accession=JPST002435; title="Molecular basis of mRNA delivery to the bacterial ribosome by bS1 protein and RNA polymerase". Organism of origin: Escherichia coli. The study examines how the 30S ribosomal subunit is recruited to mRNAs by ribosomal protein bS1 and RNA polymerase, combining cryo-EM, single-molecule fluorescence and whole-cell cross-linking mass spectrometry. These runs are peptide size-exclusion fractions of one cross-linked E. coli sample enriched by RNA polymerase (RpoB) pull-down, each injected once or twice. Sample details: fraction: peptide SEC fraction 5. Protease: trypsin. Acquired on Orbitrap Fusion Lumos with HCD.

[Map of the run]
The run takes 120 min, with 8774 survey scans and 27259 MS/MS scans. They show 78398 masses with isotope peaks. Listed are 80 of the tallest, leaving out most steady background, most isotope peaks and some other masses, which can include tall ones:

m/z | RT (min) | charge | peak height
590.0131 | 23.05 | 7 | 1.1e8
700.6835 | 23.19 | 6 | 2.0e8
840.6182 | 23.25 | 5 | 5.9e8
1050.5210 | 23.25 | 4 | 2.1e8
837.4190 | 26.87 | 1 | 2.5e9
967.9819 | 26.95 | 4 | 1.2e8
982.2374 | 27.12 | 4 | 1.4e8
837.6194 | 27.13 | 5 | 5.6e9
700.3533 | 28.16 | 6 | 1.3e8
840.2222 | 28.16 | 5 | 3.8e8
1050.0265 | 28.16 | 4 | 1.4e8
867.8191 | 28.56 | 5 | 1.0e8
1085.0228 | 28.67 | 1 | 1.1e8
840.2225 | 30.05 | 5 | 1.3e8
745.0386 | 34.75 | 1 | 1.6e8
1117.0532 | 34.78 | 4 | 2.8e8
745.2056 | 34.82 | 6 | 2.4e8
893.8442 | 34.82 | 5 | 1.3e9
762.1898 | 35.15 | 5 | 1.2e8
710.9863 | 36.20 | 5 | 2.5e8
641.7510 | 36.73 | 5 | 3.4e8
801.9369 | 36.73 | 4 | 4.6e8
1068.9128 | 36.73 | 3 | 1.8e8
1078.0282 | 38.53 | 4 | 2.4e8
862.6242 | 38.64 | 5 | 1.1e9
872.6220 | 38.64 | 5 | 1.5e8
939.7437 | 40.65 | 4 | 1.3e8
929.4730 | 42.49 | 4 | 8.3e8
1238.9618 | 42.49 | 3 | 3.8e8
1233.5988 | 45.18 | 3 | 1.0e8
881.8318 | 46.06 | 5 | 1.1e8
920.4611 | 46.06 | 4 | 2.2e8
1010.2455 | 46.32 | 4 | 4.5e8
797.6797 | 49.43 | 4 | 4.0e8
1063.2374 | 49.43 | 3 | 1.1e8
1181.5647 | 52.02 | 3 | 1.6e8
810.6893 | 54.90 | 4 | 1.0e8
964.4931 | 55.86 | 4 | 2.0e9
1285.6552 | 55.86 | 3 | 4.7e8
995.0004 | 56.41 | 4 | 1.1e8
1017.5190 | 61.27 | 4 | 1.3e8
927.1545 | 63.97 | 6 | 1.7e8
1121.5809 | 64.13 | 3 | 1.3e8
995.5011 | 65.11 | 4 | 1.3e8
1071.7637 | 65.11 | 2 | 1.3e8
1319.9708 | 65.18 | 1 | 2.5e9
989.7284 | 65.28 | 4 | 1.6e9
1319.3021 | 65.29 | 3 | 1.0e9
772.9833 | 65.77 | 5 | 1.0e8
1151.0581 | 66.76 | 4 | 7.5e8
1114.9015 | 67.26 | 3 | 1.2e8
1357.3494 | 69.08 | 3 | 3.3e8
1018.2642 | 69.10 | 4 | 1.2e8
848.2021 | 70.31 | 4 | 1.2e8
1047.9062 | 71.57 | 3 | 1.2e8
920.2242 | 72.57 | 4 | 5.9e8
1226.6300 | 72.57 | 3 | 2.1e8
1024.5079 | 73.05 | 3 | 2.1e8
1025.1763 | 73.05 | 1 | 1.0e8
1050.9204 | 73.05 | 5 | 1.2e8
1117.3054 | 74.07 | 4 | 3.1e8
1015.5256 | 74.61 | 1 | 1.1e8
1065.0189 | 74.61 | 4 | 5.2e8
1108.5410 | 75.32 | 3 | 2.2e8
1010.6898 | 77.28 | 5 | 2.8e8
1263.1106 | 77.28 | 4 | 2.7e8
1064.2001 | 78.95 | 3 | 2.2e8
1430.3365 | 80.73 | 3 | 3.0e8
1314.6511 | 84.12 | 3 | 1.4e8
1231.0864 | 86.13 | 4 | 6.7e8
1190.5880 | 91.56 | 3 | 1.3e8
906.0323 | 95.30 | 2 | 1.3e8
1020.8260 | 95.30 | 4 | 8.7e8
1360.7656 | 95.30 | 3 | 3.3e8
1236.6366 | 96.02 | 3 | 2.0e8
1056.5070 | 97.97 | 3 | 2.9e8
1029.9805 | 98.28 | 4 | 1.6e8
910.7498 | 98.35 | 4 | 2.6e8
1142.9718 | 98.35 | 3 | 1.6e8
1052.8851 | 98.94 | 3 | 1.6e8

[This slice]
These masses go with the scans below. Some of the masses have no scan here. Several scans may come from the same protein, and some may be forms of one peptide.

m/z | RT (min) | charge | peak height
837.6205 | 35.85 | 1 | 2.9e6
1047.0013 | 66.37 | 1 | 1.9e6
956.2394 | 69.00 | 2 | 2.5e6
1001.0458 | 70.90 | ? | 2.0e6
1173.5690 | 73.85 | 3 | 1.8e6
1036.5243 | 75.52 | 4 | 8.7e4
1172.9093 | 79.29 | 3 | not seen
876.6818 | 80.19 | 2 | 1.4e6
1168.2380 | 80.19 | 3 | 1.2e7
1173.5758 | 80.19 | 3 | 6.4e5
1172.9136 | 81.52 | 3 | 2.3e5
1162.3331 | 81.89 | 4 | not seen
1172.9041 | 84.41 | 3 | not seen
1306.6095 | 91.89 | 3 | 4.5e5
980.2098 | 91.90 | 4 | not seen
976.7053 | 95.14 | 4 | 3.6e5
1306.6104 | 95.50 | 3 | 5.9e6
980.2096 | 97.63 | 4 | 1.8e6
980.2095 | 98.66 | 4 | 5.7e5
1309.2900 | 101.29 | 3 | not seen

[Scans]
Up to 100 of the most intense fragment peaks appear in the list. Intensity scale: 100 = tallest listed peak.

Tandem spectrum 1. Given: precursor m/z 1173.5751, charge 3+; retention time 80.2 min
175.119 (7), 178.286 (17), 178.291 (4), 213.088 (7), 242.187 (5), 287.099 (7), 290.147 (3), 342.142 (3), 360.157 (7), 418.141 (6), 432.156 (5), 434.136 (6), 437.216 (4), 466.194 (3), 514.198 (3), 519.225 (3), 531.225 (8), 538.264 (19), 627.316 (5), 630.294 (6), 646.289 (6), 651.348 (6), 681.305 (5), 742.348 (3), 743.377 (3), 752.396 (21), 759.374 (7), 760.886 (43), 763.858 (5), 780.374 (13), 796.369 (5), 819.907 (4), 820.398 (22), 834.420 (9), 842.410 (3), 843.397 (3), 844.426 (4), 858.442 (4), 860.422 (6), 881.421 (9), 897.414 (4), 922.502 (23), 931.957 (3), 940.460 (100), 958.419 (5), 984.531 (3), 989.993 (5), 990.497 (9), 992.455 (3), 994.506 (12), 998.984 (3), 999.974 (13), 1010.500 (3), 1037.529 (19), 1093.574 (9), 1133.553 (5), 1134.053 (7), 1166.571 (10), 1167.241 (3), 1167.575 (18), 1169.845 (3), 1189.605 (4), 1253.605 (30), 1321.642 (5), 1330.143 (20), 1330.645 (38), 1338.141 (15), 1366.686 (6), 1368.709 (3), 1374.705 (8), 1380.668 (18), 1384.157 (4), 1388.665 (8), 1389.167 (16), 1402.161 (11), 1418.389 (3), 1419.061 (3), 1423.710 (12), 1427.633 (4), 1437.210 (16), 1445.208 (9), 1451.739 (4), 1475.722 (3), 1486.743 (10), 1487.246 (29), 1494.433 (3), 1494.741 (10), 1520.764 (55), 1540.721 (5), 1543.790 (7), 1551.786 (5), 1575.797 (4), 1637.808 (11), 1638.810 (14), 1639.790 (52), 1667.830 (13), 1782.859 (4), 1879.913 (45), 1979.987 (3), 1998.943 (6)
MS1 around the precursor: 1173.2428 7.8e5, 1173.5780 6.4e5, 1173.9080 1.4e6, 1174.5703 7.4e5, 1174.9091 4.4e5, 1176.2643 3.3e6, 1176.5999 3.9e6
Fragment assignments:
940.460 → y17^2+
1520.764 → y14
1639.790 → b15
1879.913 → y17
760.886 → y14^2+
1330.645 → y24^2+ iso1
1253.605 → y11
1487.246 → y27^2+ iso1
922.502 → y8
820.398 → b15^2+
752.396 → y6
1330.143 → y24^2+
1037.529 → y9
538.264 → y4
1380.668 → y25^2+
1167.575 → p-H2O^3+
1437.210 → y26^2+
999.974 → b18^2+
1667.830 → y15
1423.710 → y13
1486.743 → y27^2+
1166.571 → y10
834.420 → y15^2+
990.497 → y18^2+ iso1
213.088 → internal-PD
1134.053 → b21^2+ iso1
175.119 → y1
360.157 → internal-PDF
759.374 → b7
287.099 → b3
434.136 → b4
860.422 → b8
1366.686 → y12
1998.943 → b18
651.348 → y5
646.289 → b6
681.305 → internal-PSDHML
1540.721 → b14
627.316 → internal-PDFPGL
989.993 → y18^2+
1133.553 → b21^2+
437.216 → y3
1575.797 → b15-CH4SO
1782.859 → y16
1384.157 → b26^2+
1427.633 → b13
842.410 → b8-H2O
290.147 → y2
843.397 → b8-NH3
742.348 → b7-NH3
Hits: {"GDNM(ox)IVLTPSDHMLVPDFPGLSEDGITITFDR": 0.75, "GDNMIVLTPSDHM(ox)LVPDFPGLSEDGITITFDR": 0.25}
Protein: RNA polymerase-associated protein RapA (rapA, P60241)

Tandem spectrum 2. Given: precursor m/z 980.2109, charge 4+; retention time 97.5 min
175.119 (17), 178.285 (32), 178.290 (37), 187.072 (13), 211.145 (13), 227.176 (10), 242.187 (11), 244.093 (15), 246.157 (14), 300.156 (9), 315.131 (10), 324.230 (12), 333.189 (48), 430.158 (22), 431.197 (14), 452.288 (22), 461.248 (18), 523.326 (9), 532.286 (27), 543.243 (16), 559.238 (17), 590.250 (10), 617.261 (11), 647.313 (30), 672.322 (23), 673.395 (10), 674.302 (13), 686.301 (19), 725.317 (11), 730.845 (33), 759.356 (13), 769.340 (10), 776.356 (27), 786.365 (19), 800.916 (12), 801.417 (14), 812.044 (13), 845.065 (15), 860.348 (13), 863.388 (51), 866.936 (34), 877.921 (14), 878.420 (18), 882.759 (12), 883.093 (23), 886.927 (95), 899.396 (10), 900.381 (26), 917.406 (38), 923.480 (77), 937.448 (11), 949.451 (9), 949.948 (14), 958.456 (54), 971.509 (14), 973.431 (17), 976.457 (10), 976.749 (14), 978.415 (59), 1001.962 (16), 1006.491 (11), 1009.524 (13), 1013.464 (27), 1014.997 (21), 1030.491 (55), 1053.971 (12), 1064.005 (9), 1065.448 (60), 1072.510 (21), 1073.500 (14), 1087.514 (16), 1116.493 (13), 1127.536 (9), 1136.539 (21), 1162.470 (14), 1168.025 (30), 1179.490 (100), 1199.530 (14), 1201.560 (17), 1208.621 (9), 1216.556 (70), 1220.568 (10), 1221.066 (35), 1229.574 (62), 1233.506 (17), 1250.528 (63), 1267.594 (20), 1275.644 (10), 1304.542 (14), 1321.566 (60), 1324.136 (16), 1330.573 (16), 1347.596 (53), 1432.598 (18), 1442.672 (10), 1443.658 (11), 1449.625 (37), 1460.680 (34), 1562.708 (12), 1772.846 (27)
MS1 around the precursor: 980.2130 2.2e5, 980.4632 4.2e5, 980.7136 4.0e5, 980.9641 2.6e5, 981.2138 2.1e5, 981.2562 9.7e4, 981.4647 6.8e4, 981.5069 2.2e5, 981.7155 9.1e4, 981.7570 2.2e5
Fragment assignments:
1179.490 → y11
886.927 → y17^2+
1216.556 → b11
1250.528 → y12
1229.574 → y23^2+
1321.566 → y13
1065.448 → y10
978.415 → y9
1030.491 → b9
958.456 → y18^2+
1347.596 → b12
863.388 → y8
333.189 → y3
917.406 → b8
1449.625 → y14
1221.066 → y23-NH3^2+
1460.680 → b13
647.313 → y6
776.356 → y7
532.286 → y5
1013.464 → b9-NH3
1772.846 → y17
900.381 → b8-NH3
672.322 → b6
430.158 → internal-GEQD
452.288 → internal-PLLQ
1136.539 → y21^2+
1072.510 → y20^2+
1014.997 → y19^2+
786.365 → b7
878.420 → y17-NH3^2+
461.248 → y4
1432.598 → y14-NH3
175.119 → y1
559.238 → b5
1233.506 → y12-NH3
1087.514 → b10
1330.573 → b12-NH3
244.093 → internal-QD
877.921 → y17-H2O^2+
431.197 → internal-MLGE
246.157 → y2
1304.542 → y13-NH3
1162.470 → y11-NH3
1199.530 → b11-NH3
949.948 → y18-NH3^2+
211.145 → internal-PL
187.072 → internal-GE
324.230 → internal-PLL
1562.708 → y15
1006.491 → y19-NH3^2+
1443.658 → b13-NH3
725.317 → y14^2+
769.340 → b7-NH3
899.396 → b8-H2O
1442.672 → b13-H2O
590.250 → y11^2+
315.131 → internal-GEQ
1220.568 → y23-H2O^2+
227.176 → internal-LL
523.326 → internal-PLLQA
1064.005 → y20-NH3^2+
300.156 → internal-LGE
1127.536 → y21-H2O^2+
949.451 → y18-H2O^2+
Hits: {"LSNDELNMLGEMIGEQDIE(me)PLLQAANSDSEDAQSAR": 0.90}
Protein: RNA polymerase-associated protein RapA (rapA, P60241)

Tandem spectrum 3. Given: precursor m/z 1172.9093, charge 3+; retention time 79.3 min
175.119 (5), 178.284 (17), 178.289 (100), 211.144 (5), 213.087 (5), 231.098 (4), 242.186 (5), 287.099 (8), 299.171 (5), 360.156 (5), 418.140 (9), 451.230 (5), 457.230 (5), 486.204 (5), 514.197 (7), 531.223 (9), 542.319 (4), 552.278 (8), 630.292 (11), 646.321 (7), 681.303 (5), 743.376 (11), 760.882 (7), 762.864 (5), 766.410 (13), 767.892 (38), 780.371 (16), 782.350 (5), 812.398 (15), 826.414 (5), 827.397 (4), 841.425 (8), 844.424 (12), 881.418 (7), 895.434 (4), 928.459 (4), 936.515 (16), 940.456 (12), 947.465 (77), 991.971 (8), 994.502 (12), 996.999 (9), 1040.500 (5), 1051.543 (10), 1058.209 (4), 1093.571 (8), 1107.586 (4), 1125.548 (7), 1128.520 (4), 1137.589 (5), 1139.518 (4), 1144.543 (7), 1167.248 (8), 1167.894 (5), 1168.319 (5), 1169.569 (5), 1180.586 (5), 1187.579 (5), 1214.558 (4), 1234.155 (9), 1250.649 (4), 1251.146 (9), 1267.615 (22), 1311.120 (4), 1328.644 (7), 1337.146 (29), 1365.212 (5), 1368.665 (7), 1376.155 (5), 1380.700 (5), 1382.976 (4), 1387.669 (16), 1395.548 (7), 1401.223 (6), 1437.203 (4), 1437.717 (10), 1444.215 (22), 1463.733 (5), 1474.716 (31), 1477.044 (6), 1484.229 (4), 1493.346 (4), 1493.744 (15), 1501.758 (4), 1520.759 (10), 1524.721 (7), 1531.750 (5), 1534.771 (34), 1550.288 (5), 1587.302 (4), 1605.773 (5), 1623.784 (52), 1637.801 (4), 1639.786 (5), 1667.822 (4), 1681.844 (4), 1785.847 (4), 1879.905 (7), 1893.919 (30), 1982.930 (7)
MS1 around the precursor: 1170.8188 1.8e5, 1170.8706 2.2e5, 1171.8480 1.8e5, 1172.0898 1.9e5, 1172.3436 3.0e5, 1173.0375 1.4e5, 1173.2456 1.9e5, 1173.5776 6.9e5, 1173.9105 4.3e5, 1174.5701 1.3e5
Fragment assignments: no ion series assigned
Hits: unassigned

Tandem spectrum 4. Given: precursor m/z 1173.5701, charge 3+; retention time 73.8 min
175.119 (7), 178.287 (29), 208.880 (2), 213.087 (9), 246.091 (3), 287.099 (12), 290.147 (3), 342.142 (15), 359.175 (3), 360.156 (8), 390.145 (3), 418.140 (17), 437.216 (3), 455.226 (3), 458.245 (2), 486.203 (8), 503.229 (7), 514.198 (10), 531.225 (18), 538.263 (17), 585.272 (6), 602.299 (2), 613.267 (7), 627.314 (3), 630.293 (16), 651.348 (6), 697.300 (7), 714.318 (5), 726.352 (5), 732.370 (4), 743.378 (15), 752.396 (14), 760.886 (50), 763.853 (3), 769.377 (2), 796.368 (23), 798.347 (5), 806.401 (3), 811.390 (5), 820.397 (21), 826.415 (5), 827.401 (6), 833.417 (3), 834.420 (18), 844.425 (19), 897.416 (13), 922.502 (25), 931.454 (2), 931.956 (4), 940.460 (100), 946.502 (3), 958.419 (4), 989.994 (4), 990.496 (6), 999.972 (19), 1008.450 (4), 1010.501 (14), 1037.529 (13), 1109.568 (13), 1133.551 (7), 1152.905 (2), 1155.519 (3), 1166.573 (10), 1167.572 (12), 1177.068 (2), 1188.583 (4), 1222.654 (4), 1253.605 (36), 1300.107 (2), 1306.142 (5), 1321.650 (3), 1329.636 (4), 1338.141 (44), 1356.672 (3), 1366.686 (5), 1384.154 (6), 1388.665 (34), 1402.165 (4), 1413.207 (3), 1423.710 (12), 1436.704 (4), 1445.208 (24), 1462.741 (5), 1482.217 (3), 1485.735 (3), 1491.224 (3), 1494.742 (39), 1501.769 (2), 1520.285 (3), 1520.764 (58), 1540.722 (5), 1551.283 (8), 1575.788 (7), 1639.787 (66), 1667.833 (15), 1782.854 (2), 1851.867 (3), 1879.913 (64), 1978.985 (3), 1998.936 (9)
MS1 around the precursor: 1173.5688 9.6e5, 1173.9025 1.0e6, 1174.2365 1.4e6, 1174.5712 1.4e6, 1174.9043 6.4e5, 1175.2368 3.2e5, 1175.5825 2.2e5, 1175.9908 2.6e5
Fragment assignments:
940.460 → y17^2+
1639.787 → b15
1879.913 → y17
1520.764 → y14
760.886 → y14^2+
1338.141 → y24^2+
1494.742 → y27^2+
1253.605 → y11
1388.665 → y25^2+
922.502 → y8
1445.208 → y26^2+
820.397 → b15^2+
999.972 → b18^2+
844.425 → b8
834.420 → y15^2+
531.225 → b5
418.140 → b4
538.263 → y4
630.293 → b6
1667.833 → y15
743.378 → b7
752.396 → y6
1010.501 → b10-H2O
1037.529 → y9
287.099 → b3
1423.710 → y13
1167.572 → p-H2O^3+
1166.573 → y10
514.198 → b5-NH3
1998.936 → b18
213.087 → internal-PD
1551.283 → y28^2+
360.156 → internal-PDF
613.267 → b6-NH3
697.300 → internal-PSDHM(ox)L
1575.788 → b15-CH4SO
1133.551 → b21^2+
175.119 → y1
503.229 → a5
1384.154 → b26^2+
990.496 → y18^2+ iso1
651.348 → y5
827.401 → b8-NH3
1366.686 → y12
1540.722 → b14
726.352 → b7-NH3
811.390 → b15-H2O^2+
1306.142 → y24-CH4SO^2+
714.318 → b13^2+
826.415 → b8-H2O
1462.741 → y27-CH4SO^2+
931.956 → y17-H2O^2+ iso1
1436.704 → y26-NH3^2+
1188.583 → y21^2+
1329.636 → y24-NH3^2+
989.994 → y18^2+
359.175 → internal-NMI
390.145 → a4
437.216 → y3
1413.207 → y26-CH4SO^2+
1485.735 → y27-H2O^2+
627.314 → internal-PDFPGL
1356.672 → y25-CH4SO^2+
1851.867 → b17
1491.224 → b28^2+
1482.217 → b28-H2O^2+
1978.985 → y18
290.147 → y2
246.091 → internal-NM
931.454 → y17-H2O^2+
1782.854 → y16
602.299 → a6
458.245 → internal-NMIV
1177.068 → b22^2+
Hits: {"GDNMIVLTPSDHM(ox)LVPDFPGLSEDGITITFDR": 0.99}
Protein: RNA polymerase-associated protein RapA (rapA, P60241)

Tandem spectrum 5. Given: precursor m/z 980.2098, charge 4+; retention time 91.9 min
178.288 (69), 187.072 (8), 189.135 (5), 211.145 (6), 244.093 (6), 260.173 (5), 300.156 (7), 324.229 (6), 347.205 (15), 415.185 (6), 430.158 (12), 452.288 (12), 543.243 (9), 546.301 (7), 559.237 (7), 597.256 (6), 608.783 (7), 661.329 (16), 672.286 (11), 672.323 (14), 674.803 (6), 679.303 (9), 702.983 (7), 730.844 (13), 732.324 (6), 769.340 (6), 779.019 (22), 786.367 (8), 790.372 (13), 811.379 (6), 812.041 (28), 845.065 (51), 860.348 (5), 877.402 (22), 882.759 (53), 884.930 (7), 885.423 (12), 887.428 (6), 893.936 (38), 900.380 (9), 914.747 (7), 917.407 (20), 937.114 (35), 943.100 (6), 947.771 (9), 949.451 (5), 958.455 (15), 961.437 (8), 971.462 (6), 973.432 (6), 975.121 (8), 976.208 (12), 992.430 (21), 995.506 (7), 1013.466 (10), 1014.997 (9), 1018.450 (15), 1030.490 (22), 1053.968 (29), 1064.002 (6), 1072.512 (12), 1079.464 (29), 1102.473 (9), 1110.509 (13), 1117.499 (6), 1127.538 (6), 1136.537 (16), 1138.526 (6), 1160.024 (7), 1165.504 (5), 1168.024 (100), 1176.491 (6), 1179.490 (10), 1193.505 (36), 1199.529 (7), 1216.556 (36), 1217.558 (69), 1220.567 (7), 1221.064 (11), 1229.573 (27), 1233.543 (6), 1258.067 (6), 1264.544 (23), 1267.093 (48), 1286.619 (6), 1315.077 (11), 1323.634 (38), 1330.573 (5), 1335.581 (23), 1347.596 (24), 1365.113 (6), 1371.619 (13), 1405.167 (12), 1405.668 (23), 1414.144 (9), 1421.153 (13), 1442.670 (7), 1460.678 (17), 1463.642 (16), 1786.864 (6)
Same precursor as scan 2, but 6 min earlier. A modification may sit on another residue here, which would move the fragments between the two sites. Shared peaks include scan 2's b11, b12, b13, y18^2+, y19^2+, y20^2+, y21^2+ and y23^2+.
Fragment assignments:
893.936 → y17^2+
1193.505 → y11
1216.556 → b11
1079.464 → y10
1229.573 → y23^2+
1347.596 → b12
1264.544 → y12
1335.581 → y13
877.402 → y8
1030.490 → b9
992.430 → y9
917.407 → b8
1460.678 → b13
1136.537 → y21^2+
1463.642 → y14
661.329 → y6
958.455 → y18^2+
347.205 → y3
672.323 → b6
790.372 → y7
885.423 → y17-NH3^2+
1072.512 → y20^2+
452.288 → internal-PLLQ
430.158 → internal-GEQD
1221.064 → y23-NH3^2+
1013.466 → b9-NH3
900.380 → b8-NH3
1014.997 → y19^2+
187.072 → internal-GE
786.367 → b7
546.301 → y5
559.237 → b5
884.930 → y17-H2O^2+
300.156 → internal-LGE
1220.567 → y23-H2O^2+
1442.670 → b13-H2O
1199.529 → b11-NH3
1127.538 → y21-H2O^2+
1786.864 → y17
769.340 → b7-NH3
732.324 → y14^2+
1176.491 → y11-NH3
211.145 → internal-PL
324.229 → internal-PLL
1064.002 → y20-NH3^2+
244.093 → internal-QD
597.256 → y11^2+
1330.573 → b12-NH3
949.451 → y18-H2O^2+
189.135 → y1
260.173 → y2
Hits: {"LSNDELNMLGEMIGEQDIEPLLQAANSDSEDAQSAR(me)": 0.90}
Protein: RNA polymerase-associated protein RapA (rapA, P60241)

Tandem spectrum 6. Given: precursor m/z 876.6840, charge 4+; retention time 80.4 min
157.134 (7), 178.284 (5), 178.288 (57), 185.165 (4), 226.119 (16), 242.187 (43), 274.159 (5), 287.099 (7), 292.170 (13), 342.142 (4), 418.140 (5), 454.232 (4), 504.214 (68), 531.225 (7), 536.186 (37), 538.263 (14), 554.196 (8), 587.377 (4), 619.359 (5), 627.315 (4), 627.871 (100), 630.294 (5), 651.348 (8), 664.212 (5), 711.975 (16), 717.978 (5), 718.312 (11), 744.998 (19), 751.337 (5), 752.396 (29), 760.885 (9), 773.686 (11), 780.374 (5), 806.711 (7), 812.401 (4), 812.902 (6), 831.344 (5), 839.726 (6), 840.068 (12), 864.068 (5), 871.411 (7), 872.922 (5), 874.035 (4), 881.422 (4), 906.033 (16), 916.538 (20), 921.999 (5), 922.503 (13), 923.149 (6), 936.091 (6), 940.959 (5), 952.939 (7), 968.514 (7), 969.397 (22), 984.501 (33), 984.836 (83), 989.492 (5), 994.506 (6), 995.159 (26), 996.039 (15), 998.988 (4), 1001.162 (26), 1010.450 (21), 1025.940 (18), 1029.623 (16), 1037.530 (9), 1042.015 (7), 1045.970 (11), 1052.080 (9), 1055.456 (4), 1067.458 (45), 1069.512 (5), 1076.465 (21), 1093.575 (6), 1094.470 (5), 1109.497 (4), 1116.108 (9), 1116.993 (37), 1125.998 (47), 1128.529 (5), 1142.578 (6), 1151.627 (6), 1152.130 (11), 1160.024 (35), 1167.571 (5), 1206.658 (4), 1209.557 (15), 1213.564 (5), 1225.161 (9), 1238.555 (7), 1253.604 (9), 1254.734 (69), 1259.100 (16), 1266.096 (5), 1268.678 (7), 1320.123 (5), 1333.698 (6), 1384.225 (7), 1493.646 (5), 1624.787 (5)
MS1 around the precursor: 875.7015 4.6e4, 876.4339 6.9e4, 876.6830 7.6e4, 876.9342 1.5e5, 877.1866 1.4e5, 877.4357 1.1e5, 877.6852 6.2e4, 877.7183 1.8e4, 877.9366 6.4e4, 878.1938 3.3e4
Fragment assignments:
752.396 → y6
538.263 → y4
922.503 → y8
760.885 → y14^2+
1037.530 → y9
1253.604 → y11
651.348 → y5
287.099 → b3
531.225 → b5
812.902 → b15^2+ iso1
630.294 → b6
418.140 → b4
812.401 → b15^2+
Hits: {"GDNMIVLTPSDHMLVPDFPGLSEDGITITFDR selected as M+1": 0.90}
Protein: RNA polymerase-associated protein RapA (rapA, P60241)

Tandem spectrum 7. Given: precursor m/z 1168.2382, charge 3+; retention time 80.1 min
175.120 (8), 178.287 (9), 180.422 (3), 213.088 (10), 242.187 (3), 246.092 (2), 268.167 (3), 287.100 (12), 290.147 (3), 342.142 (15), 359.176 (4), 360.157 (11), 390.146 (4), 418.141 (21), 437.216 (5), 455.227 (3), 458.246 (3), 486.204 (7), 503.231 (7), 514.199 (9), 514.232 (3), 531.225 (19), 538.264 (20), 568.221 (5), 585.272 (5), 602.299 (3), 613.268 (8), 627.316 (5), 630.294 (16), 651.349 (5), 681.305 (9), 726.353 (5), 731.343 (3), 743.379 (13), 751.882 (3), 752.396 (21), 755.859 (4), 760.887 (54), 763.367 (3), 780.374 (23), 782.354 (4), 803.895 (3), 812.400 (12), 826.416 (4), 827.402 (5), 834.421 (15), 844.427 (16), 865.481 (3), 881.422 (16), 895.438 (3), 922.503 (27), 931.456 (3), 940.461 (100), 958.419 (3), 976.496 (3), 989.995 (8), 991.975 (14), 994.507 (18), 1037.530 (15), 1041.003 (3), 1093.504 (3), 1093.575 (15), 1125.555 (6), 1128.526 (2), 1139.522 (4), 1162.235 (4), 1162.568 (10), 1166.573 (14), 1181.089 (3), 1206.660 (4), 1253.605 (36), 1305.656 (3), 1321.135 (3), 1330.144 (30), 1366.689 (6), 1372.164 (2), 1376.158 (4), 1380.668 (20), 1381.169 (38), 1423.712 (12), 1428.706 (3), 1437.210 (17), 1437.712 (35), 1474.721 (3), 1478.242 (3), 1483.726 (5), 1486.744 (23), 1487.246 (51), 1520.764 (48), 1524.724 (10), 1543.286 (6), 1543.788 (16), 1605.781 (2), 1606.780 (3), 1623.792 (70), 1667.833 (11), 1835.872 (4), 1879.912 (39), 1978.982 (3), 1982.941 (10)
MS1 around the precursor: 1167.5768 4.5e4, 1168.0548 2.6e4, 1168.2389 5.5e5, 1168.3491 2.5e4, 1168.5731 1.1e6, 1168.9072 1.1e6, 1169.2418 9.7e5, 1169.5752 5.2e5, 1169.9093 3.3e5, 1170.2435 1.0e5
Compared with scan 4, the neutral mass is about 16.00 Da lighter. Shared peaks include that scan's y14, y14^2+, y15, y15^2+, y17, y17^2+, y18 and y18^2+. Moved by the same mass, divided by the ion's charge: scan 4's b14 to 1524.724, b15 to 1623.792, b15^2+ to 812.400, b17 to 1835.872, b18 to 1982.941.
Fragment assignments:
940.461 → y17^2+
1623.792 → b15
760.887 → y14^2+
1487.246 → y27^2+ iso1
1520.764 → y14
1879.912 → y17
1381.169 → y25^2+ iso1
1253.605 → y11
1437.712 → y26^2+ iso1
1330.144 → y24^2+
922.503 → y8
1486.744 → y27^2+
418.141 → b4
752.396 → y6
538.264 → y4
1380.668 → y25^2+
531.225 → b5
1437.210 → y26^2+
844.427 → b8
1543.788 → y28^2+ iso1
630.294 → b6
834.421 → y15^2+
1037.530 → y9
991.975 → b18^2+
1166.573 → y10
743.379 → b7
287.100 → b3
1423.712 → y13
812.400 → b15^2+
1667.833 → y15
360.157 → internal-PDF
1524.724 → b14
213.088 → internal-PD
1162.568 → p-NH3^3+
1982.941 → b18
681.305 → internal-PSDHML
514.199 → b5-NH3
175.120 → y1
613.268 → b6-NH3
989.995 → y18^2+
503.231 → a5
1125.555 → b21^2+
1366.689 → y12
1543.286 → y28^2+
651.349 → y5
437.216 → y3
726.353 → b7-NH3
627.316 → internal-PDFPGL
568.221 → internal-PSDHM
827.402 → b8-NH3
826.416 → b8-H2O
359.176 → internal-NMI
390.146 → a4
1376.158 → b26^2+
1162.235 → p-H2O^3+
1835.872 → b17
865.481 → y7
931.456 → y17-H2O^2+
803.895 → b15-NH3^2+
1978.982 → y18
1478.242 → y27-NH3^2+
268.167 → internal-PGL
514.232 → internal-PDFPG
751.882 → y14-H2O^2+
1428.706 → y26-NH3^2+
290.147 → y2
1606.780 → b15-NH3
1474.721 → b28-NH3^2+
1321.135 → y24-H2O^2+
602.299 → a6
458.246 → internal-NMIV
246.092 → internal-NM
1372.164 → y25-NH3^2+
1605.781 → b15-H2O
Hits: {"GDNMIVLTPSDHMLVPDFPGLSEDGITITFDR": 0.99}
Protein: RNA polymerase-associated protein RapA (rapA, P60241)

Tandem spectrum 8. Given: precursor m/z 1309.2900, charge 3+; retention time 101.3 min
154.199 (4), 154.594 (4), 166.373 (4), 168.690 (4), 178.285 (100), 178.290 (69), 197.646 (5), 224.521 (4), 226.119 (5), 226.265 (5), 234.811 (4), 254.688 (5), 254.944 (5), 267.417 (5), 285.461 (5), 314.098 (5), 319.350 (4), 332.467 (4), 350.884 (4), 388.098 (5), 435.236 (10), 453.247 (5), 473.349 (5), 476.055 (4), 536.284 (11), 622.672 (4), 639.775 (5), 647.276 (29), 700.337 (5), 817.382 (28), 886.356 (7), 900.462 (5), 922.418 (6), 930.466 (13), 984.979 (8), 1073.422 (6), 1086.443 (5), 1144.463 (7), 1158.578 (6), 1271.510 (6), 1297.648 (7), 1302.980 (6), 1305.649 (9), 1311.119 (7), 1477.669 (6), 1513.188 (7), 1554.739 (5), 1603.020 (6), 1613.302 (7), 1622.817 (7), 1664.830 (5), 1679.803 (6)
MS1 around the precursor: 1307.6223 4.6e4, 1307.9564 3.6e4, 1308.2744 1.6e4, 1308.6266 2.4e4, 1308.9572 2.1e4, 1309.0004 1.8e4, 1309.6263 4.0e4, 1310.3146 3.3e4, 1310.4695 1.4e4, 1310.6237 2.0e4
Fragment assignments:
647.276 → y5
817.382 → y7
930.466 → y8
1305.649 → y11
984.979 → y17^2+
1158.578 → y10
1679.803 → y14
Hits: {"AQALAESIEEQDDDTNLIAFAM(ox)NLFDIIGINQDDR selected as M+1": 0.55}
Protein: RNA polymerase-associated protein RapA (rapA, P60241), if the peptide is right

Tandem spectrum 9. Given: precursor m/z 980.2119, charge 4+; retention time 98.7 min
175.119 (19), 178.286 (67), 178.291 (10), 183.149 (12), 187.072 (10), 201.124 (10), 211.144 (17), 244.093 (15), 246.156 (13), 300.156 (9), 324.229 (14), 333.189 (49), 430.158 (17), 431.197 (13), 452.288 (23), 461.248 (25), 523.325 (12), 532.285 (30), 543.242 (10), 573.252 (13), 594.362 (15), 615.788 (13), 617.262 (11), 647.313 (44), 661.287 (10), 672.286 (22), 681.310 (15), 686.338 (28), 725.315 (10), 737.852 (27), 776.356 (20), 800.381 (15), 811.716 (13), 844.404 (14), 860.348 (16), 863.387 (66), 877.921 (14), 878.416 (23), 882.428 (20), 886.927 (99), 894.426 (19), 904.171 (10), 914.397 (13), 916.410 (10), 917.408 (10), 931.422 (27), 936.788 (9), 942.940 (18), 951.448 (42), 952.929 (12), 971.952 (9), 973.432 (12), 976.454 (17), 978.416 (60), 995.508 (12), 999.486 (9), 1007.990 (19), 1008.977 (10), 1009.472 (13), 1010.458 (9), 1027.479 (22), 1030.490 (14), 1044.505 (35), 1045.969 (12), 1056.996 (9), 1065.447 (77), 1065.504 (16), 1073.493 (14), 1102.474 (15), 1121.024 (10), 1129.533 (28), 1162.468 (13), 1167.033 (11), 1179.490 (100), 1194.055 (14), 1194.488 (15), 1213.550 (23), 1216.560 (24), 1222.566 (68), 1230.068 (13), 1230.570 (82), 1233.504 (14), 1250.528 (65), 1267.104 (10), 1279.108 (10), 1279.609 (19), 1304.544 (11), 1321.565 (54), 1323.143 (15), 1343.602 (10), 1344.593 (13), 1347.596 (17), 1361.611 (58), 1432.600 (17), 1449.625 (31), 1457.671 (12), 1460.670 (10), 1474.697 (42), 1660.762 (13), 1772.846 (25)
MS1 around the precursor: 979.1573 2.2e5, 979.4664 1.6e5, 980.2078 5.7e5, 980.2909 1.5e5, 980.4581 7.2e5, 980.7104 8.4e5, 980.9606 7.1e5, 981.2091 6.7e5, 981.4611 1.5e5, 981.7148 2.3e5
The same precursor as scan 2. A modification may sit on another residue here, which would move the fragments between the two sites. Shared peaks include that scan's y10, y11, y12, y13, y14, y14^2+, y17 and y17^2+.
Fragment assignments:
1179.490 → y11
886.927 → y17^2+
1230.570 → b11
1065.447 → y10
1222.566 → y23^2+
863.387 → y8
1250.528 → y12
978.416 → y9
1361.611 → b12
1321.565 → y13
333.189 → y3
647.313 → y6
951.448 → y18^2+
1474.697 → b13
1044.505 → b9
1449.625 → y14
532.285 → y5
686.338 → b6
1129.533 → y21^2+
931.422 → b8
461.248 → y4
1772.846 → y17
452.288 → internal-PLLQ
1213.550 → b11-NH3
878.416 → y17-NH3^2+
1027.479 → b9-NH3
776.356 → y7
1007.990 → y19^2+
175.119 → y1
1279.609 → y24^2+ iso1
942.940 → y18-NH3^2+
1432.600 → y14-NH3
430.158 → internal-GEQD
211.144 → internal-PL
1065.504 → y20^2+
800.381 → b7
594.362 → internal-PLLQAA
244.093 → internal-QD
877.921 → y17-H2O^2+
324.229 → internal-PLL
1233.504 → y12-NH3
1194.055 → y22^2+
573.252 → b5
431.197 → internal-MLGE
914.397 → b8-NH3
246.156 → y2
1660.762 → b15
1162.468 → y11-NH3
1344.593 → b12-NH3
523.325 → internal-PLLQA
1457.671 → b13-NH3
183.149 → internal-PL-CO
1304.544 → y13-NH3
661.287 → y13^2+
187.072 → internal-GE
1343.602 → b12-H2O
201.124 → b2
1121.024 → y21-NH3^2+
725.315 → y14^2+
1279.108 → y24^2+
300.156 → internal-LGE
1056.996 → y20-NH3^2+
999.486 → y19-NH3^2+
Hits: {"LSNDE(me)LNMLGEMIGEQDIEPLLQAANSDSEDAQSAR": 0.60, "LSND(me)ELNMLGEMIGEQDIEPLLQAANSDSEDAQSAR": 0.25}
Protein: RNA polymerase-associated protein RapA (rapA, P60241)

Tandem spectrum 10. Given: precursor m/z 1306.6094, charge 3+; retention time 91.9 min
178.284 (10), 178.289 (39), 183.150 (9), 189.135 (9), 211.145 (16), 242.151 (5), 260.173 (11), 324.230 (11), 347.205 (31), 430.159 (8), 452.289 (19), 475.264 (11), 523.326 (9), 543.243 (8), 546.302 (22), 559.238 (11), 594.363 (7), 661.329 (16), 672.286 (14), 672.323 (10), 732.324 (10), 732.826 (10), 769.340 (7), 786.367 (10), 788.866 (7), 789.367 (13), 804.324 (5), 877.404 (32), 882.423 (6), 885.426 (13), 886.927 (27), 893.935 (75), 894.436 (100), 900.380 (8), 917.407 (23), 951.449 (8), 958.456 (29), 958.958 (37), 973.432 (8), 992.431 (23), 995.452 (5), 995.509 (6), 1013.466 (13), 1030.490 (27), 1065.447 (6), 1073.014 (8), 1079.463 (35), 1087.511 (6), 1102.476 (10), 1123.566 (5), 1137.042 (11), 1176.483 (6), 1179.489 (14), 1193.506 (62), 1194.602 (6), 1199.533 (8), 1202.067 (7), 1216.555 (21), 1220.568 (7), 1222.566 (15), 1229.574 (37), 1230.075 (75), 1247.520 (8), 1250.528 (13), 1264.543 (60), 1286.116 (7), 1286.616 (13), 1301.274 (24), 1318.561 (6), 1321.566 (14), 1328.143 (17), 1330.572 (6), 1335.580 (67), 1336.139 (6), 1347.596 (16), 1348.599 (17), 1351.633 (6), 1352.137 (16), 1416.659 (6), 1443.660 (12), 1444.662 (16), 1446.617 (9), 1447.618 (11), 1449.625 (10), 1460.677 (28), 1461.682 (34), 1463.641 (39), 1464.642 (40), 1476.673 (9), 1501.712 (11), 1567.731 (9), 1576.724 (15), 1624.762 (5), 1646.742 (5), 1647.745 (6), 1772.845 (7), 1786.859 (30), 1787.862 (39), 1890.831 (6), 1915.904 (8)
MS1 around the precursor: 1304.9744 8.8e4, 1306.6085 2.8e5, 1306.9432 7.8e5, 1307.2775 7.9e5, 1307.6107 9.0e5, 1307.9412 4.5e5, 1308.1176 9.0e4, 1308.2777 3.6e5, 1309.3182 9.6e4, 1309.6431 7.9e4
The same neutral mass as scan 5, at another charge and at about the same time. Recurring here: that scan's y12, y13, y14, y14^2+, y17, y17^2+, y18^2+ and y23^2+.
Fragment assignments:
894.436 → y17^2+ iso1
1230.075 → y23^2+ iso1
893.935 → y17^2+
1335.580 → y13
1193.506 → y11
1264.543 → y12
1464.642 → y14 iso1
1463.641 → y14
1787.862 → y17 iso1
958.958 → y18^2+ iso1
1229.574 → y23^2+
1079.463 → y10
1461.682 → b13 iso1
877.404 → y8
347.205 → y3
1786.859 → y17
958.456 → y18^2+
1460.677 → b13
1030.490 → b9
992.431 → y9
917.407 → b8
546.302 → y5
1216.555 → b11
452.289 → internal-PLLQ
1348.599 → b12 iso1
1352.137 → y25^2+ iso1
1444.662 → y27^2+
1347.596 → b12
211.145 → internal-PL
661.329 → y6
1576.724 → y15
789.367 → y15^2+ iso1
885.426 → y17-NH3^2+
1013.466 → b9-NH3
1286.616 → y24^2+ iso1
1443.660 → b13-NH3
559.238 → b5
475.264 → y4
324.230 → internal-PLL
260.173 → y2
1447.618 → y14-NH3 iso1
786.367 → b7
672.323 → b6
732.826 → y14^2+ iso1
732.324 → y14^2+
189.135 → y1
183.150 → internal-PL-CO
1446.617 → y14-NH3
523.326 → internal-PLLQA
900.380 → b8-NH3
1199.533 → b11-NH3
1915.904 → y18
1247.520 → y12-NH3
430.159 → internal-GEQD
788.866 → y15^2+
769.340 → b7-NH3
1286.116 → y24^2+
1220.568 → y23-H2O^2+
594.363 → internal-PLLQAA
1176.483 → y11-NH3
1087.511 → b10
1647.745 → b15 iso1
1318.561 → y13-NH3
1330.572 → b12-NH3
1351.633 → y25^2+
1646.742 → b15
242.151 → internal-LQ
Hits: {"LSNDELNMLGEMIGEQDIEPLLQAANSDSEDAQSAR(me)": 0.90}
Protein: RNA polymerase-associated protein RapA (rapA, P60241)

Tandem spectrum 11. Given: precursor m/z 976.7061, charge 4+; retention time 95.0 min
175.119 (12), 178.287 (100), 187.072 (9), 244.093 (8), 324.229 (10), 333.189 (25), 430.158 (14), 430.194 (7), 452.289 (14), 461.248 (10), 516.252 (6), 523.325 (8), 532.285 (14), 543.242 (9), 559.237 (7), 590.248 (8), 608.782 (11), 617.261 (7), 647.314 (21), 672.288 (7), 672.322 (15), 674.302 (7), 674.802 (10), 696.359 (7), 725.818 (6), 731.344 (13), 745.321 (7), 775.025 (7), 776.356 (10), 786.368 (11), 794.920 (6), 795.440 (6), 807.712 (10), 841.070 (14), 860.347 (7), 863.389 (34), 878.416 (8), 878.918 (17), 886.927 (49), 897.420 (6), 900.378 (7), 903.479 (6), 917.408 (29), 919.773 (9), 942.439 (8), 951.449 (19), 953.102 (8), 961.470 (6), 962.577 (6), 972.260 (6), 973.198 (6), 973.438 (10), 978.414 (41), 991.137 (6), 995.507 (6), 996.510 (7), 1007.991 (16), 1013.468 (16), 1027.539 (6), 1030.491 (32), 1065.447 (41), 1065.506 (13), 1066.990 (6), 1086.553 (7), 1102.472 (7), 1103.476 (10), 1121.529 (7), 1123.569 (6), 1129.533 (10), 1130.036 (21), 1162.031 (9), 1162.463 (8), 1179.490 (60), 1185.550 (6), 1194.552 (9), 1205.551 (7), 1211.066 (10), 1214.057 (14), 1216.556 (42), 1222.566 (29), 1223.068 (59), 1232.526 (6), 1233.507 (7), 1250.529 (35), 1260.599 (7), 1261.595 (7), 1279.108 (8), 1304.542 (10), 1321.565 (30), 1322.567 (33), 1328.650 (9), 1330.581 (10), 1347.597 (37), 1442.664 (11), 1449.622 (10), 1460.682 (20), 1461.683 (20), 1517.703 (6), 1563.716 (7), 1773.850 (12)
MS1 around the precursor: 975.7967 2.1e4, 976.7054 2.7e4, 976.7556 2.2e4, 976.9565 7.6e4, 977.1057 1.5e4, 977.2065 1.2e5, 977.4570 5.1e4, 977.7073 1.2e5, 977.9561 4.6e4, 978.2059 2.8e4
Relative to scan 10, this peptide measures about 14.01 Da lighter. The peaks in common include scan 10's b5, b6, b7, b8, b9, b11, b12 and b13. Shifted by that mass: scan 10's y1 to 175.119, y3 to 333.189, y4 to 461.248, y5 to 532.285, y6 to 647.314.
Fragment assignments:
1179.490 → y11
1223.068 → y23^2+ iso1
886.927 → y17^2+
1216.556 → b11
978.414 → y9
1065.447 → y10
1347.597 → b12
1250.529 → y12
863.389 → y8
1322.567 → y13 iso1
1030.491 → b9
1321.565 → y13
917.408 → b8
1222.566 → y23^2+
333.189 → y3
1130.036 → y21^2+ iso1
647.314 → y6
1461.683 → b13 iso1
1460.682 → b13
951.449 → y18^2+
1007.991 → y19^2+
1013.468 → b9-NH3
672.322 → b6
532.285 → y5
452.289 → internal-PLLQ
430.158 → internal-GEQD
1214.057 → y23-NH3^2+
1065.506 → y20^2+
175.119 → y1
786.368 → b7
1442.664 → b13-H2O
1330.581 → b12-NH3
776.356 → y7
1129.533 → y21^2+
461.248 → y4
324.229 → internal-PLL
1449.622 → y14
1304.542 → y13-NH3
187.072 → internal-GE
523.325 → internal-PLLQA
1162.463 → y11-NH3
590.248 → y11^2+
244.093 → internal-QD
878.416 → y17-NH3^2+
942.439 → y18-H2O^2+
1279.108 → y24^2+
559.237 → b5
900.378 → b8-NH3
430.194 → b4
617.261 → y12-NH3^2+
1233.507 → y12-NH3
1232.526 → y12-H2O
1185.550 → y22-NH3^2+
1517.703 → b14
Hits: {"LSNDELNMLGEMIGEQDIEPLLQAANSDSEDAQSAR": 0.99}
Protein: RNA polymerase-associated protein RapA (rapA, P60241)

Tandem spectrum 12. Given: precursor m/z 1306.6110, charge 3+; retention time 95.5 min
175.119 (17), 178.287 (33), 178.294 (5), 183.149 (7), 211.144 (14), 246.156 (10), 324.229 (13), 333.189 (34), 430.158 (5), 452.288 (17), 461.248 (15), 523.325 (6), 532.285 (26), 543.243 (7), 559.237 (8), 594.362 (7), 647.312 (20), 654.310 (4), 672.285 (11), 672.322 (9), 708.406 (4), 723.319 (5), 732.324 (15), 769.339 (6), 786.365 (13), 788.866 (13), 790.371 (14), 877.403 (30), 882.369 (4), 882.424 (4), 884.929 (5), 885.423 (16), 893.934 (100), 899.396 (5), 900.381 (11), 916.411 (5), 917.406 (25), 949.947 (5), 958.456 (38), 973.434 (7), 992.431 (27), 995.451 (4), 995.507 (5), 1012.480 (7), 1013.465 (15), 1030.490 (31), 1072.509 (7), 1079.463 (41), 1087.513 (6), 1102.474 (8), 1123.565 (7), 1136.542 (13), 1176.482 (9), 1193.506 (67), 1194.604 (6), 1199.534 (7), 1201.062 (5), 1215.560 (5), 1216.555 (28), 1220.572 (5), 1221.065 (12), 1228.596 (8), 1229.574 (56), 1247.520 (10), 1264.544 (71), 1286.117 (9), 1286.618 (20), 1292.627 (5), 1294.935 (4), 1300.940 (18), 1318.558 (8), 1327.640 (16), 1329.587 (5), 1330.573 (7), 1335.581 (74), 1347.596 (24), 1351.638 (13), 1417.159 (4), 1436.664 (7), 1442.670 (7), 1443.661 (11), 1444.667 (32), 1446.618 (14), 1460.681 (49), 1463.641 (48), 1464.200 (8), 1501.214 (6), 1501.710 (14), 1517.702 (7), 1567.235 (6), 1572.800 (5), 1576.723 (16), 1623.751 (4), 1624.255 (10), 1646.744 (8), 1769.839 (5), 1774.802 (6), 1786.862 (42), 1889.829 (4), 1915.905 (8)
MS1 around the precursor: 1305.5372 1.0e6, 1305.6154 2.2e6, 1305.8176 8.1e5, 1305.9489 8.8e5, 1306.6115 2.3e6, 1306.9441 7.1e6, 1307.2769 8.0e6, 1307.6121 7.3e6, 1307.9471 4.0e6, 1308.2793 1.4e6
Same neutral mass as scan 5, in a different charge state, but 4 min later. A modification may sit on another residue here, which would move the fragments between the two sites. Shared peaks include that scan's y14, y14^2+, y17, y17^2+, y18^2+, y20^2+, y21^2+ and y23^2+.
Fragment assignments:
893.934 → y17^2+
1335.581 → y13
1264.544 → y12
1193.506 → y11
1229.574 → y23^2+
1460.681 → b13
1463.641 → y14
1786.862 → y17
1079.463 → y10
958.456 → y18^2+
333.189 → y3
1444.667 → y27^2+
1030.490 → b9
877.403 → y8
1216.555 → b11
992.431 → y9
532.285 → y5
917.406 → b8
1347.596 → b12
647.312 → y6
1286.618 → y24^2+ iso1
1300.940 → p-NH3^3+
175.119 → y1
452.288 → internal-PLLQ
885.423 → y17-NH3^2+
1576.723 → y15
732.324 → y14^2+
1013.465 → b9-NH3
461.248 → y4
1446.618 → y14-NH3
1501.710 → y28^2+ iso1
790.371 → y7
211.144 → internal-PL
324.229 → internal-PLL
1351.638 → y25^2+
1136.542 → y21^2+
786.365 → b7
788.866 → y15^2+
1221.065 → y23-NH3^2+
1443.661 → b13-NH3
900.381 → b8-NH3
1247.520 → y12-NH3
1624.255 → y30^2+ iso1
246.156 → y2
672.322 → b6
1176.482 → y11-NH3
1286.117 → y24^2+
1915.905 → y18
1318.558 → y13-NH3
1646.744 → b15
559.237 → b5
1517.702 → b14
183.149 → internal-PL-CO
1012.480 → b9-H2O
1199.534 → b11-NH3
594.362 → internal-PLLQAA
1442.670 → b13-H2O
1330.573 → b12-NH3
1072.509 → y20^2+
769.339 → b7-NH3
1087.513 → b10
1774.802 → b16
523.325 → internal-PLLQA
1501.214 → y28^2+
1769.839 → y17-NH3
1201.062 → y22^2+
1220.572 → y23-H2O^2+
899.396 → b8-H2O
884.929 → y17-H2O^2+
430.158 → internal-GEQD
723.319 → y14-H2O^2+
949.947 → y18-NH3^2+
1329.587 → b12-H2O
1889.829 → b17
1623.751 → y30^2+
654.310 → b6-H2O
Hits: {"LSNDELNMLGEMIGEQDIEPLLQAANSDSE(me)DAQSAR": 0.90}
Protein: RNA polymerase-associated protein RapA (rapA, P60241)

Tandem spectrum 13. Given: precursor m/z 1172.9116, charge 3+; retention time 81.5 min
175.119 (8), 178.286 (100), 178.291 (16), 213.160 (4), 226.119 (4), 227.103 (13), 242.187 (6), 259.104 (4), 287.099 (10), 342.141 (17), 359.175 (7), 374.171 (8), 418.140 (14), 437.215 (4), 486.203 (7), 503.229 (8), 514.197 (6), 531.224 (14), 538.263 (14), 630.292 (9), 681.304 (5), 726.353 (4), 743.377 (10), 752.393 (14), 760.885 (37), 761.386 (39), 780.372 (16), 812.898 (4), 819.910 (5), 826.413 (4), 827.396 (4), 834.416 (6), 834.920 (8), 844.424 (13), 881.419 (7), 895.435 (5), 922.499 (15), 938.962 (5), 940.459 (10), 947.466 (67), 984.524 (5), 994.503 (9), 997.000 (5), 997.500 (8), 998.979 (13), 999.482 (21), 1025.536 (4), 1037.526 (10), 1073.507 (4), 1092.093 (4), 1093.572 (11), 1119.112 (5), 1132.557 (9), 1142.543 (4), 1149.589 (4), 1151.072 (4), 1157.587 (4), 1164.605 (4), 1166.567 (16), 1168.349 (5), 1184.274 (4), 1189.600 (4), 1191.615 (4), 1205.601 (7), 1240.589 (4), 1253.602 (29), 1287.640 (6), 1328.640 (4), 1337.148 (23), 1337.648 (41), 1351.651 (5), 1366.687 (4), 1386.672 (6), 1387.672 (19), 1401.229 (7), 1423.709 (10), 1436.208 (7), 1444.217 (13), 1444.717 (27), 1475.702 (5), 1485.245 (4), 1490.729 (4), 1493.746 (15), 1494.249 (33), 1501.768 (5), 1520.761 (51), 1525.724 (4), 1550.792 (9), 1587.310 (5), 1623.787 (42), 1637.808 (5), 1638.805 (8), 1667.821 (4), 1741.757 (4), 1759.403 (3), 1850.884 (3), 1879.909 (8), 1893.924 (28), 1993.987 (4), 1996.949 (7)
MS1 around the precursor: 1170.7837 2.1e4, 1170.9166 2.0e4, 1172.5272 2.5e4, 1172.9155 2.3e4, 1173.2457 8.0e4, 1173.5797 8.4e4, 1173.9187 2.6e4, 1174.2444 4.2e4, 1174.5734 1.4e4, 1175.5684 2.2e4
Fragment assignments: no ion series assigned
Hits: unknown

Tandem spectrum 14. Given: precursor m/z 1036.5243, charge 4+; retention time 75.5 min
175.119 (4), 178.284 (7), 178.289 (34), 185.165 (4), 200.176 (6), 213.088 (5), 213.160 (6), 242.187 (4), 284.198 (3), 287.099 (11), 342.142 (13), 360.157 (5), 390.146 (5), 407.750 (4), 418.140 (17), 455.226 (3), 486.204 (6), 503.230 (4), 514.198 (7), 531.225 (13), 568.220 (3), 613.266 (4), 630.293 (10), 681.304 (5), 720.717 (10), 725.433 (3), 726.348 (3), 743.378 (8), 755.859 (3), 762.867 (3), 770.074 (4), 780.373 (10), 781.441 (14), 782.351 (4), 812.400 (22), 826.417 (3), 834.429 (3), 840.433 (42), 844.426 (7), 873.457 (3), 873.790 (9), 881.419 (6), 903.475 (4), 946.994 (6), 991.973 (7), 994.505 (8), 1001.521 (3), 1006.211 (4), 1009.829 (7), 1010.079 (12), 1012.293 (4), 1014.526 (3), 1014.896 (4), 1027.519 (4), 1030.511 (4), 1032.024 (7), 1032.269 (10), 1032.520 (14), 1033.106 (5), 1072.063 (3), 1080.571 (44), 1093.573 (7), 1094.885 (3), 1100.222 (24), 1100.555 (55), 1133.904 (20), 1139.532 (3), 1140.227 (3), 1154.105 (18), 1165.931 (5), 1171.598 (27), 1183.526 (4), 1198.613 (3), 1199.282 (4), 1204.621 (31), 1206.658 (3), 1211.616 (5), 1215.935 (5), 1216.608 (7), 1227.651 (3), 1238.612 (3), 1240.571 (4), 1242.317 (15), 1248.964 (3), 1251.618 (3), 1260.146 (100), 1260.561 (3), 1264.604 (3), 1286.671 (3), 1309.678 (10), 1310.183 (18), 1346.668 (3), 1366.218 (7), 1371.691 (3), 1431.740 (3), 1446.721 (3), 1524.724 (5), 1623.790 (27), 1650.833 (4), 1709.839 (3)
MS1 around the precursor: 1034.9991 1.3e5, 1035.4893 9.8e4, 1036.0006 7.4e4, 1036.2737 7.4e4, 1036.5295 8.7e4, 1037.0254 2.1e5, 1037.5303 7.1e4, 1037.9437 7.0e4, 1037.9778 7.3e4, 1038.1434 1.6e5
Fragment assignments:
1260.146 → y23^2+
1100.555 → y30^3+ iso1
1080.571 → y20^2+
840.433 → y23^3+
1204.621 → y33^3+
1171.598 → y32^3+
1623.790 → b15
1100.222 → y30^3+
812.400 → b15^2+
1133.904 → y31^3+
1154.105 → y21^2+
1310.183 → y24^2+ iso1
418.140 → b4
1242.317 → y34^3+
781.441 → y14^2+
531.225 → b5
287.099 → b3
630.293 → b6
1309.678 → y24^2+
720.717 → y20^3+
873.790 → y24^3+ iso1
743.378 → b7
514.198 → b5-NH3
844.426 → b8
991.973 → b18^2+
1366.218 → y25^2+
946.994 → y17^2+
213.160 → internal-IV
213.088 → internal-PD
681.304 → internal-PSDHML
360.157 → internal-PDF
390.146 → a4
1211.616 → y22^2+
1524.724 → b14
613.266 → b6-NH3
503.230 → a5
175.119 → y1
185.165 → internal-IV-CO
903.475 → y16^2+
407.750 → y7^2+
762.867 → b14^2+
1072.063 → y20-NH3^2+
873.457 → y24^3+
1431.740 → y26^2+
284.198 → internal-VAL
726.348 → b7-NH3
568.220 → internal-PSDHM
826.417 → b8-H2O
Hits: {"GDNMIVLTPSDHMLVPDFPGLSEDGITITFDREVALAR selected as M+1": 0.99}
Protein: RNA polymerase-associated protein RapA (rapA, P60241)

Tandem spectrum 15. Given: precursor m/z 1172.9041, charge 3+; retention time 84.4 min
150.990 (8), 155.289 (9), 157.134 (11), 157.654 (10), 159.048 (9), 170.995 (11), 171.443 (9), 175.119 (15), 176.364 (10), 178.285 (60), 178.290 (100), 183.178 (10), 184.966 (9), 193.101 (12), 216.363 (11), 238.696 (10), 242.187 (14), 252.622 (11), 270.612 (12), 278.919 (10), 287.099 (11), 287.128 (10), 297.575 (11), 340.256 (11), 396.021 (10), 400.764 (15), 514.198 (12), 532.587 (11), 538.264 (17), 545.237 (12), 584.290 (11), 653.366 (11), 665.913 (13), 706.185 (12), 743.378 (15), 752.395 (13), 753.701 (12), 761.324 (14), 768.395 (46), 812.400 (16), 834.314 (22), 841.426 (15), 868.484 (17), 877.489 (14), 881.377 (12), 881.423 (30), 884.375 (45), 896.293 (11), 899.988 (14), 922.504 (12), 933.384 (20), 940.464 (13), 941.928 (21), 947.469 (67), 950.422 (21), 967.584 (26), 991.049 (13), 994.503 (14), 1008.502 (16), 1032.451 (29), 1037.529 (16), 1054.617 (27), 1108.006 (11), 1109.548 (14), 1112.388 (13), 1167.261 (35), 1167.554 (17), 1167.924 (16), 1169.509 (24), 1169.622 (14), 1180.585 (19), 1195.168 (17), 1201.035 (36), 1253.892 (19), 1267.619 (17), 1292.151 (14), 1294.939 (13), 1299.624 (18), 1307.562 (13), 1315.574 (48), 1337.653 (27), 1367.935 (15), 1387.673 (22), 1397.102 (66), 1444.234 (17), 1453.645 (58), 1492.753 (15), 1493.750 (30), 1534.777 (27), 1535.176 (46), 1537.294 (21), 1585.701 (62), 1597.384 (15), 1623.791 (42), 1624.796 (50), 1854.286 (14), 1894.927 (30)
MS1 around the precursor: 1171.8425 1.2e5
Fragment assignments:
947.469 → y17^2+
1624.796 → b15 iso1
1623.791 → b15
1493.750 → y27^2+
1534.777 → y14
1387.673 → y25^2+
1180.585 → y10
538.264 → y4
1267.619 → y11
812.400 → b15^2+
1037.529 → y9
743.378 → b7
841.426 → y15^2+
175.119 → y1
752.395 → y6
514.198 → b5-NH3
922.504 → y8
287.099 → b3
Hits: {"GDNMIVLTPSDHMLVPDFPGLSE(me)DGITITFDR": 0.40}
Protein: RNA polymerase-associated protein RapA (rapA, P60241), if the peptide is right

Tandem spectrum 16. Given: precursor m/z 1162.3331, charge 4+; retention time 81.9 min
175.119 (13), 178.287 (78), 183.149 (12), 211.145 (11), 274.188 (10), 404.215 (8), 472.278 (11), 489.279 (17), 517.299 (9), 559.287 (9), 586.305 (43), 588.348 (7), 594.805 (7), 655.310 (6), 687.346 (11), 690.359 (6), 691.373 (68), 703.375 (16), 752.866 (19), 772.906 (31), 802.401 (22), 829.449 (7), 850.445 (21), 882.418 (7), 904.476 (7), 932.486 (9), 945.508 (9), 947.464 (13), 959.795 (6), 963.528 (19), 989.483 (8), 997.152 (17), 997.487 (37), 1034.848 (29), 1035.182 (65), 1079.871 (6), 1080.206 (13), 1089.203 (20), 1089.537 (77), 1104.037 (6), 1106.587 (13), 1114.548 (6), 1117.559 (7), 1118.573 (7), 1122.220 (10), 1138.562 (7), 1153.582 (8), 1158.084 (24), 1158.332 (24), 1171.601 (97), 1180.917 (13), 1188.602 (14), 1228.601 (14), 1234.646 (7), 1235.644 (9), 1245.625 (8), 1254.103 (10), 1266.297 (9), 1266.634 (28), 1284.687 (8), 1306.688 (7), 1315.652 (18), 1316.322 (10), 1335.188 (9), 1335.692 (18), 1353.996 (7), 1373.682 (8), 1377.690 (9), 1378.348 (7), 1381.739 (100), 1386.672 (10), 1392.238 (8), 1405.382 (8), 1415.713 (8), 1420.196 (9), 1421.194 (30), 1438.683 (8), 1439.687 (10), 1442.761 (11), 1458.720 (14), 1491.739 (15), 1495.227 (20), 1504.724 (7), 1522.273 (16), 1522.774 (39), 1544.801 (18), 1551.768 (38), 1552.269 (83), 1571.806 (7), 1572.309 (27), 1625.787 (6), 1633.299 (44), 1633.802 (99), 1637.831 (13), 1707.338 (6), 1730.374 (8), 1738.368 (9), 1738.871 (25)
Fragment assignments:
1381.739 → y11
1633.802 → b27^2+ iso1
1171.601 → y9
1552.269 → b26^2+ iso1
691.373 → y11^2+
1035.182 → b26^3+ iso1
1633.299 → b27^2+
586.305 → y9^2+
1522.774 → y24^2+ iso1
1551.768 → b26^2+
997.487 → b25^3+ iso1
772.906 → y12^2+
1034.848 → b26^3+
1738.871 → b29^2+ iso1
1158.084 → p-NH3^4+
1158.332 → p-NH3^4+ iso1
802.401 → b14^2+
1495.227 → b25^2+
1089.203 → b27^3+
752.866 → b13^2+
1335.692 → y21^2+ iso1
1544.801 → y12
997.152 → b25^3+
1522.273 → y24^2+
1228.601 → b11-NH3
1188.602 → b10
183.149 → internal-PL-CO
687.346 → b12^2+
211.145 → internal-PL
1738.368 → b29^2+
932.486 → b7
517.299 → y4
1335.188 → y21^2+
559.287 → b9^2+
945.508 → y7
989.483 → b17^2+
1153.582 → y28^3+
1373.682 → b12
1438.683 → b24^2+
1245.625 → b11
1284.687 → y10
404.215 → y3
1118.573 → b9 iso1
1504.724 → b13
882.418 → b15^2+
1571.806 → y25^2+
1117.559 → b9
829.449 → y13^2+
594.805 → b10^2+
655.310 → internal-PEWEI
690.359 → b5
Hits: {"YREQLLENAAGQMVC(cam)TIDIYHPC(cam)LLLYPLPEWEIIEQK": 0.99}
Protein: Transcriptional regulator MraZ (mraZ, P22186)

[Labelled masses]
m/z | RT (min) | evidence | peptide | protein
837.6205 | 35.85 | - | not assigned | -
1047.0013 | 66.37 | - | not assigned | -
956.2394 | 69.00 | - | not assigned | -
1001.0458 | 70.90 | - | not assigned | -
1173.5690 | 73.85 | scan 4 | GDNMIVLTPSDHM(ox)LVPDFPGLSEDGITITFDR | rapA
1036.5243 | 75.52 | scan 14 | GDNMIVLTPSDHMLVPDFPGLSEDGITITFDREVALAR selected as M+1 | rapA
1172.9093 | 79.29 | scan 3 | not assigned | -
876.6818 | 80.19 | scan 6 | GDNMIVLTPSDHMLVPDFPGLSEDGITITFDR selected as M+1 | rapA
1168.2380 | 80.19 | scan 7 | GDNMIVLTPSDHMLVPDFPGLSEDGITITFDR | rapA
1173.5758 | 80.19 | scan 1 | GDNM(ox)IVLTPSDHMLVPDFPGLSEDGITITFDR (site uncertain) | rapA
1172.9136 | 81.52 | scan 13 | not assigned | -
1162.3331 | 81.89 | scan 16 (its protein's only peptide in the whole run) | YREQLLENAAGQMVC(cam)TIDIYHPC(cam)LLLYPLPEWEIIEQK | mraZ (rests on one peptide)
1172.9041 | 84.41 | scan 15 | GDNMIVLTPSDHMLVPDFPGLSE(me)DGITITFDR (only a guess) | rapA, if the peptide is right
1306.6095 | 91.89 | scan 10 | LSNDELNMLGEMIGEQDIEPLLQAANSDSEDAQSAR(me) | rapA
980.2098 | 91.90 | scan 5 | LSNDELNMLGEMIGEQDIEPLLQAANSDSEDAQSAR(me) | rapA
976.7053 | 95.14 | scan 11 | LSNDELNMLGEMIGEQDIEPLLQAANSDSEDAQSAR | rapA
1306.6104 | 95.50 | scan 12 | LSNDELNMLGEMIGEQDIEPLLQAANSDSE(me)DAQSAR | rapA
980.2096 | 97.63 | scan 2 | LSNDELNMLGEMIGEQDIE(me)PLLQAANSDSEDAQSAR | rapA
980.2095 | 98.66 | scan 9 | LSNDE(me)LNMLGEMIGEQDIEPLLQAANSDSEDAQSAR (site uncertain) | rapA
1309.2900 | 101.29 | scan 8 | AQALAESIEEQDDDTNLIAFAM(ox)NLFDIIGINQDDR selected as M+1 (uncertain) | rapA, if the peptide is right

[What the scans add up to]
- Scans 1, 2, 4, 5, 6, 7, 9, 10, 11, 12 and 14: 3 peptides of RNA polymerase-associated protein RapA (rapA, P60241). These scans cover residues 365-400 and 734-771 of its 968 residues. Scans 8 and 15 may belong here too.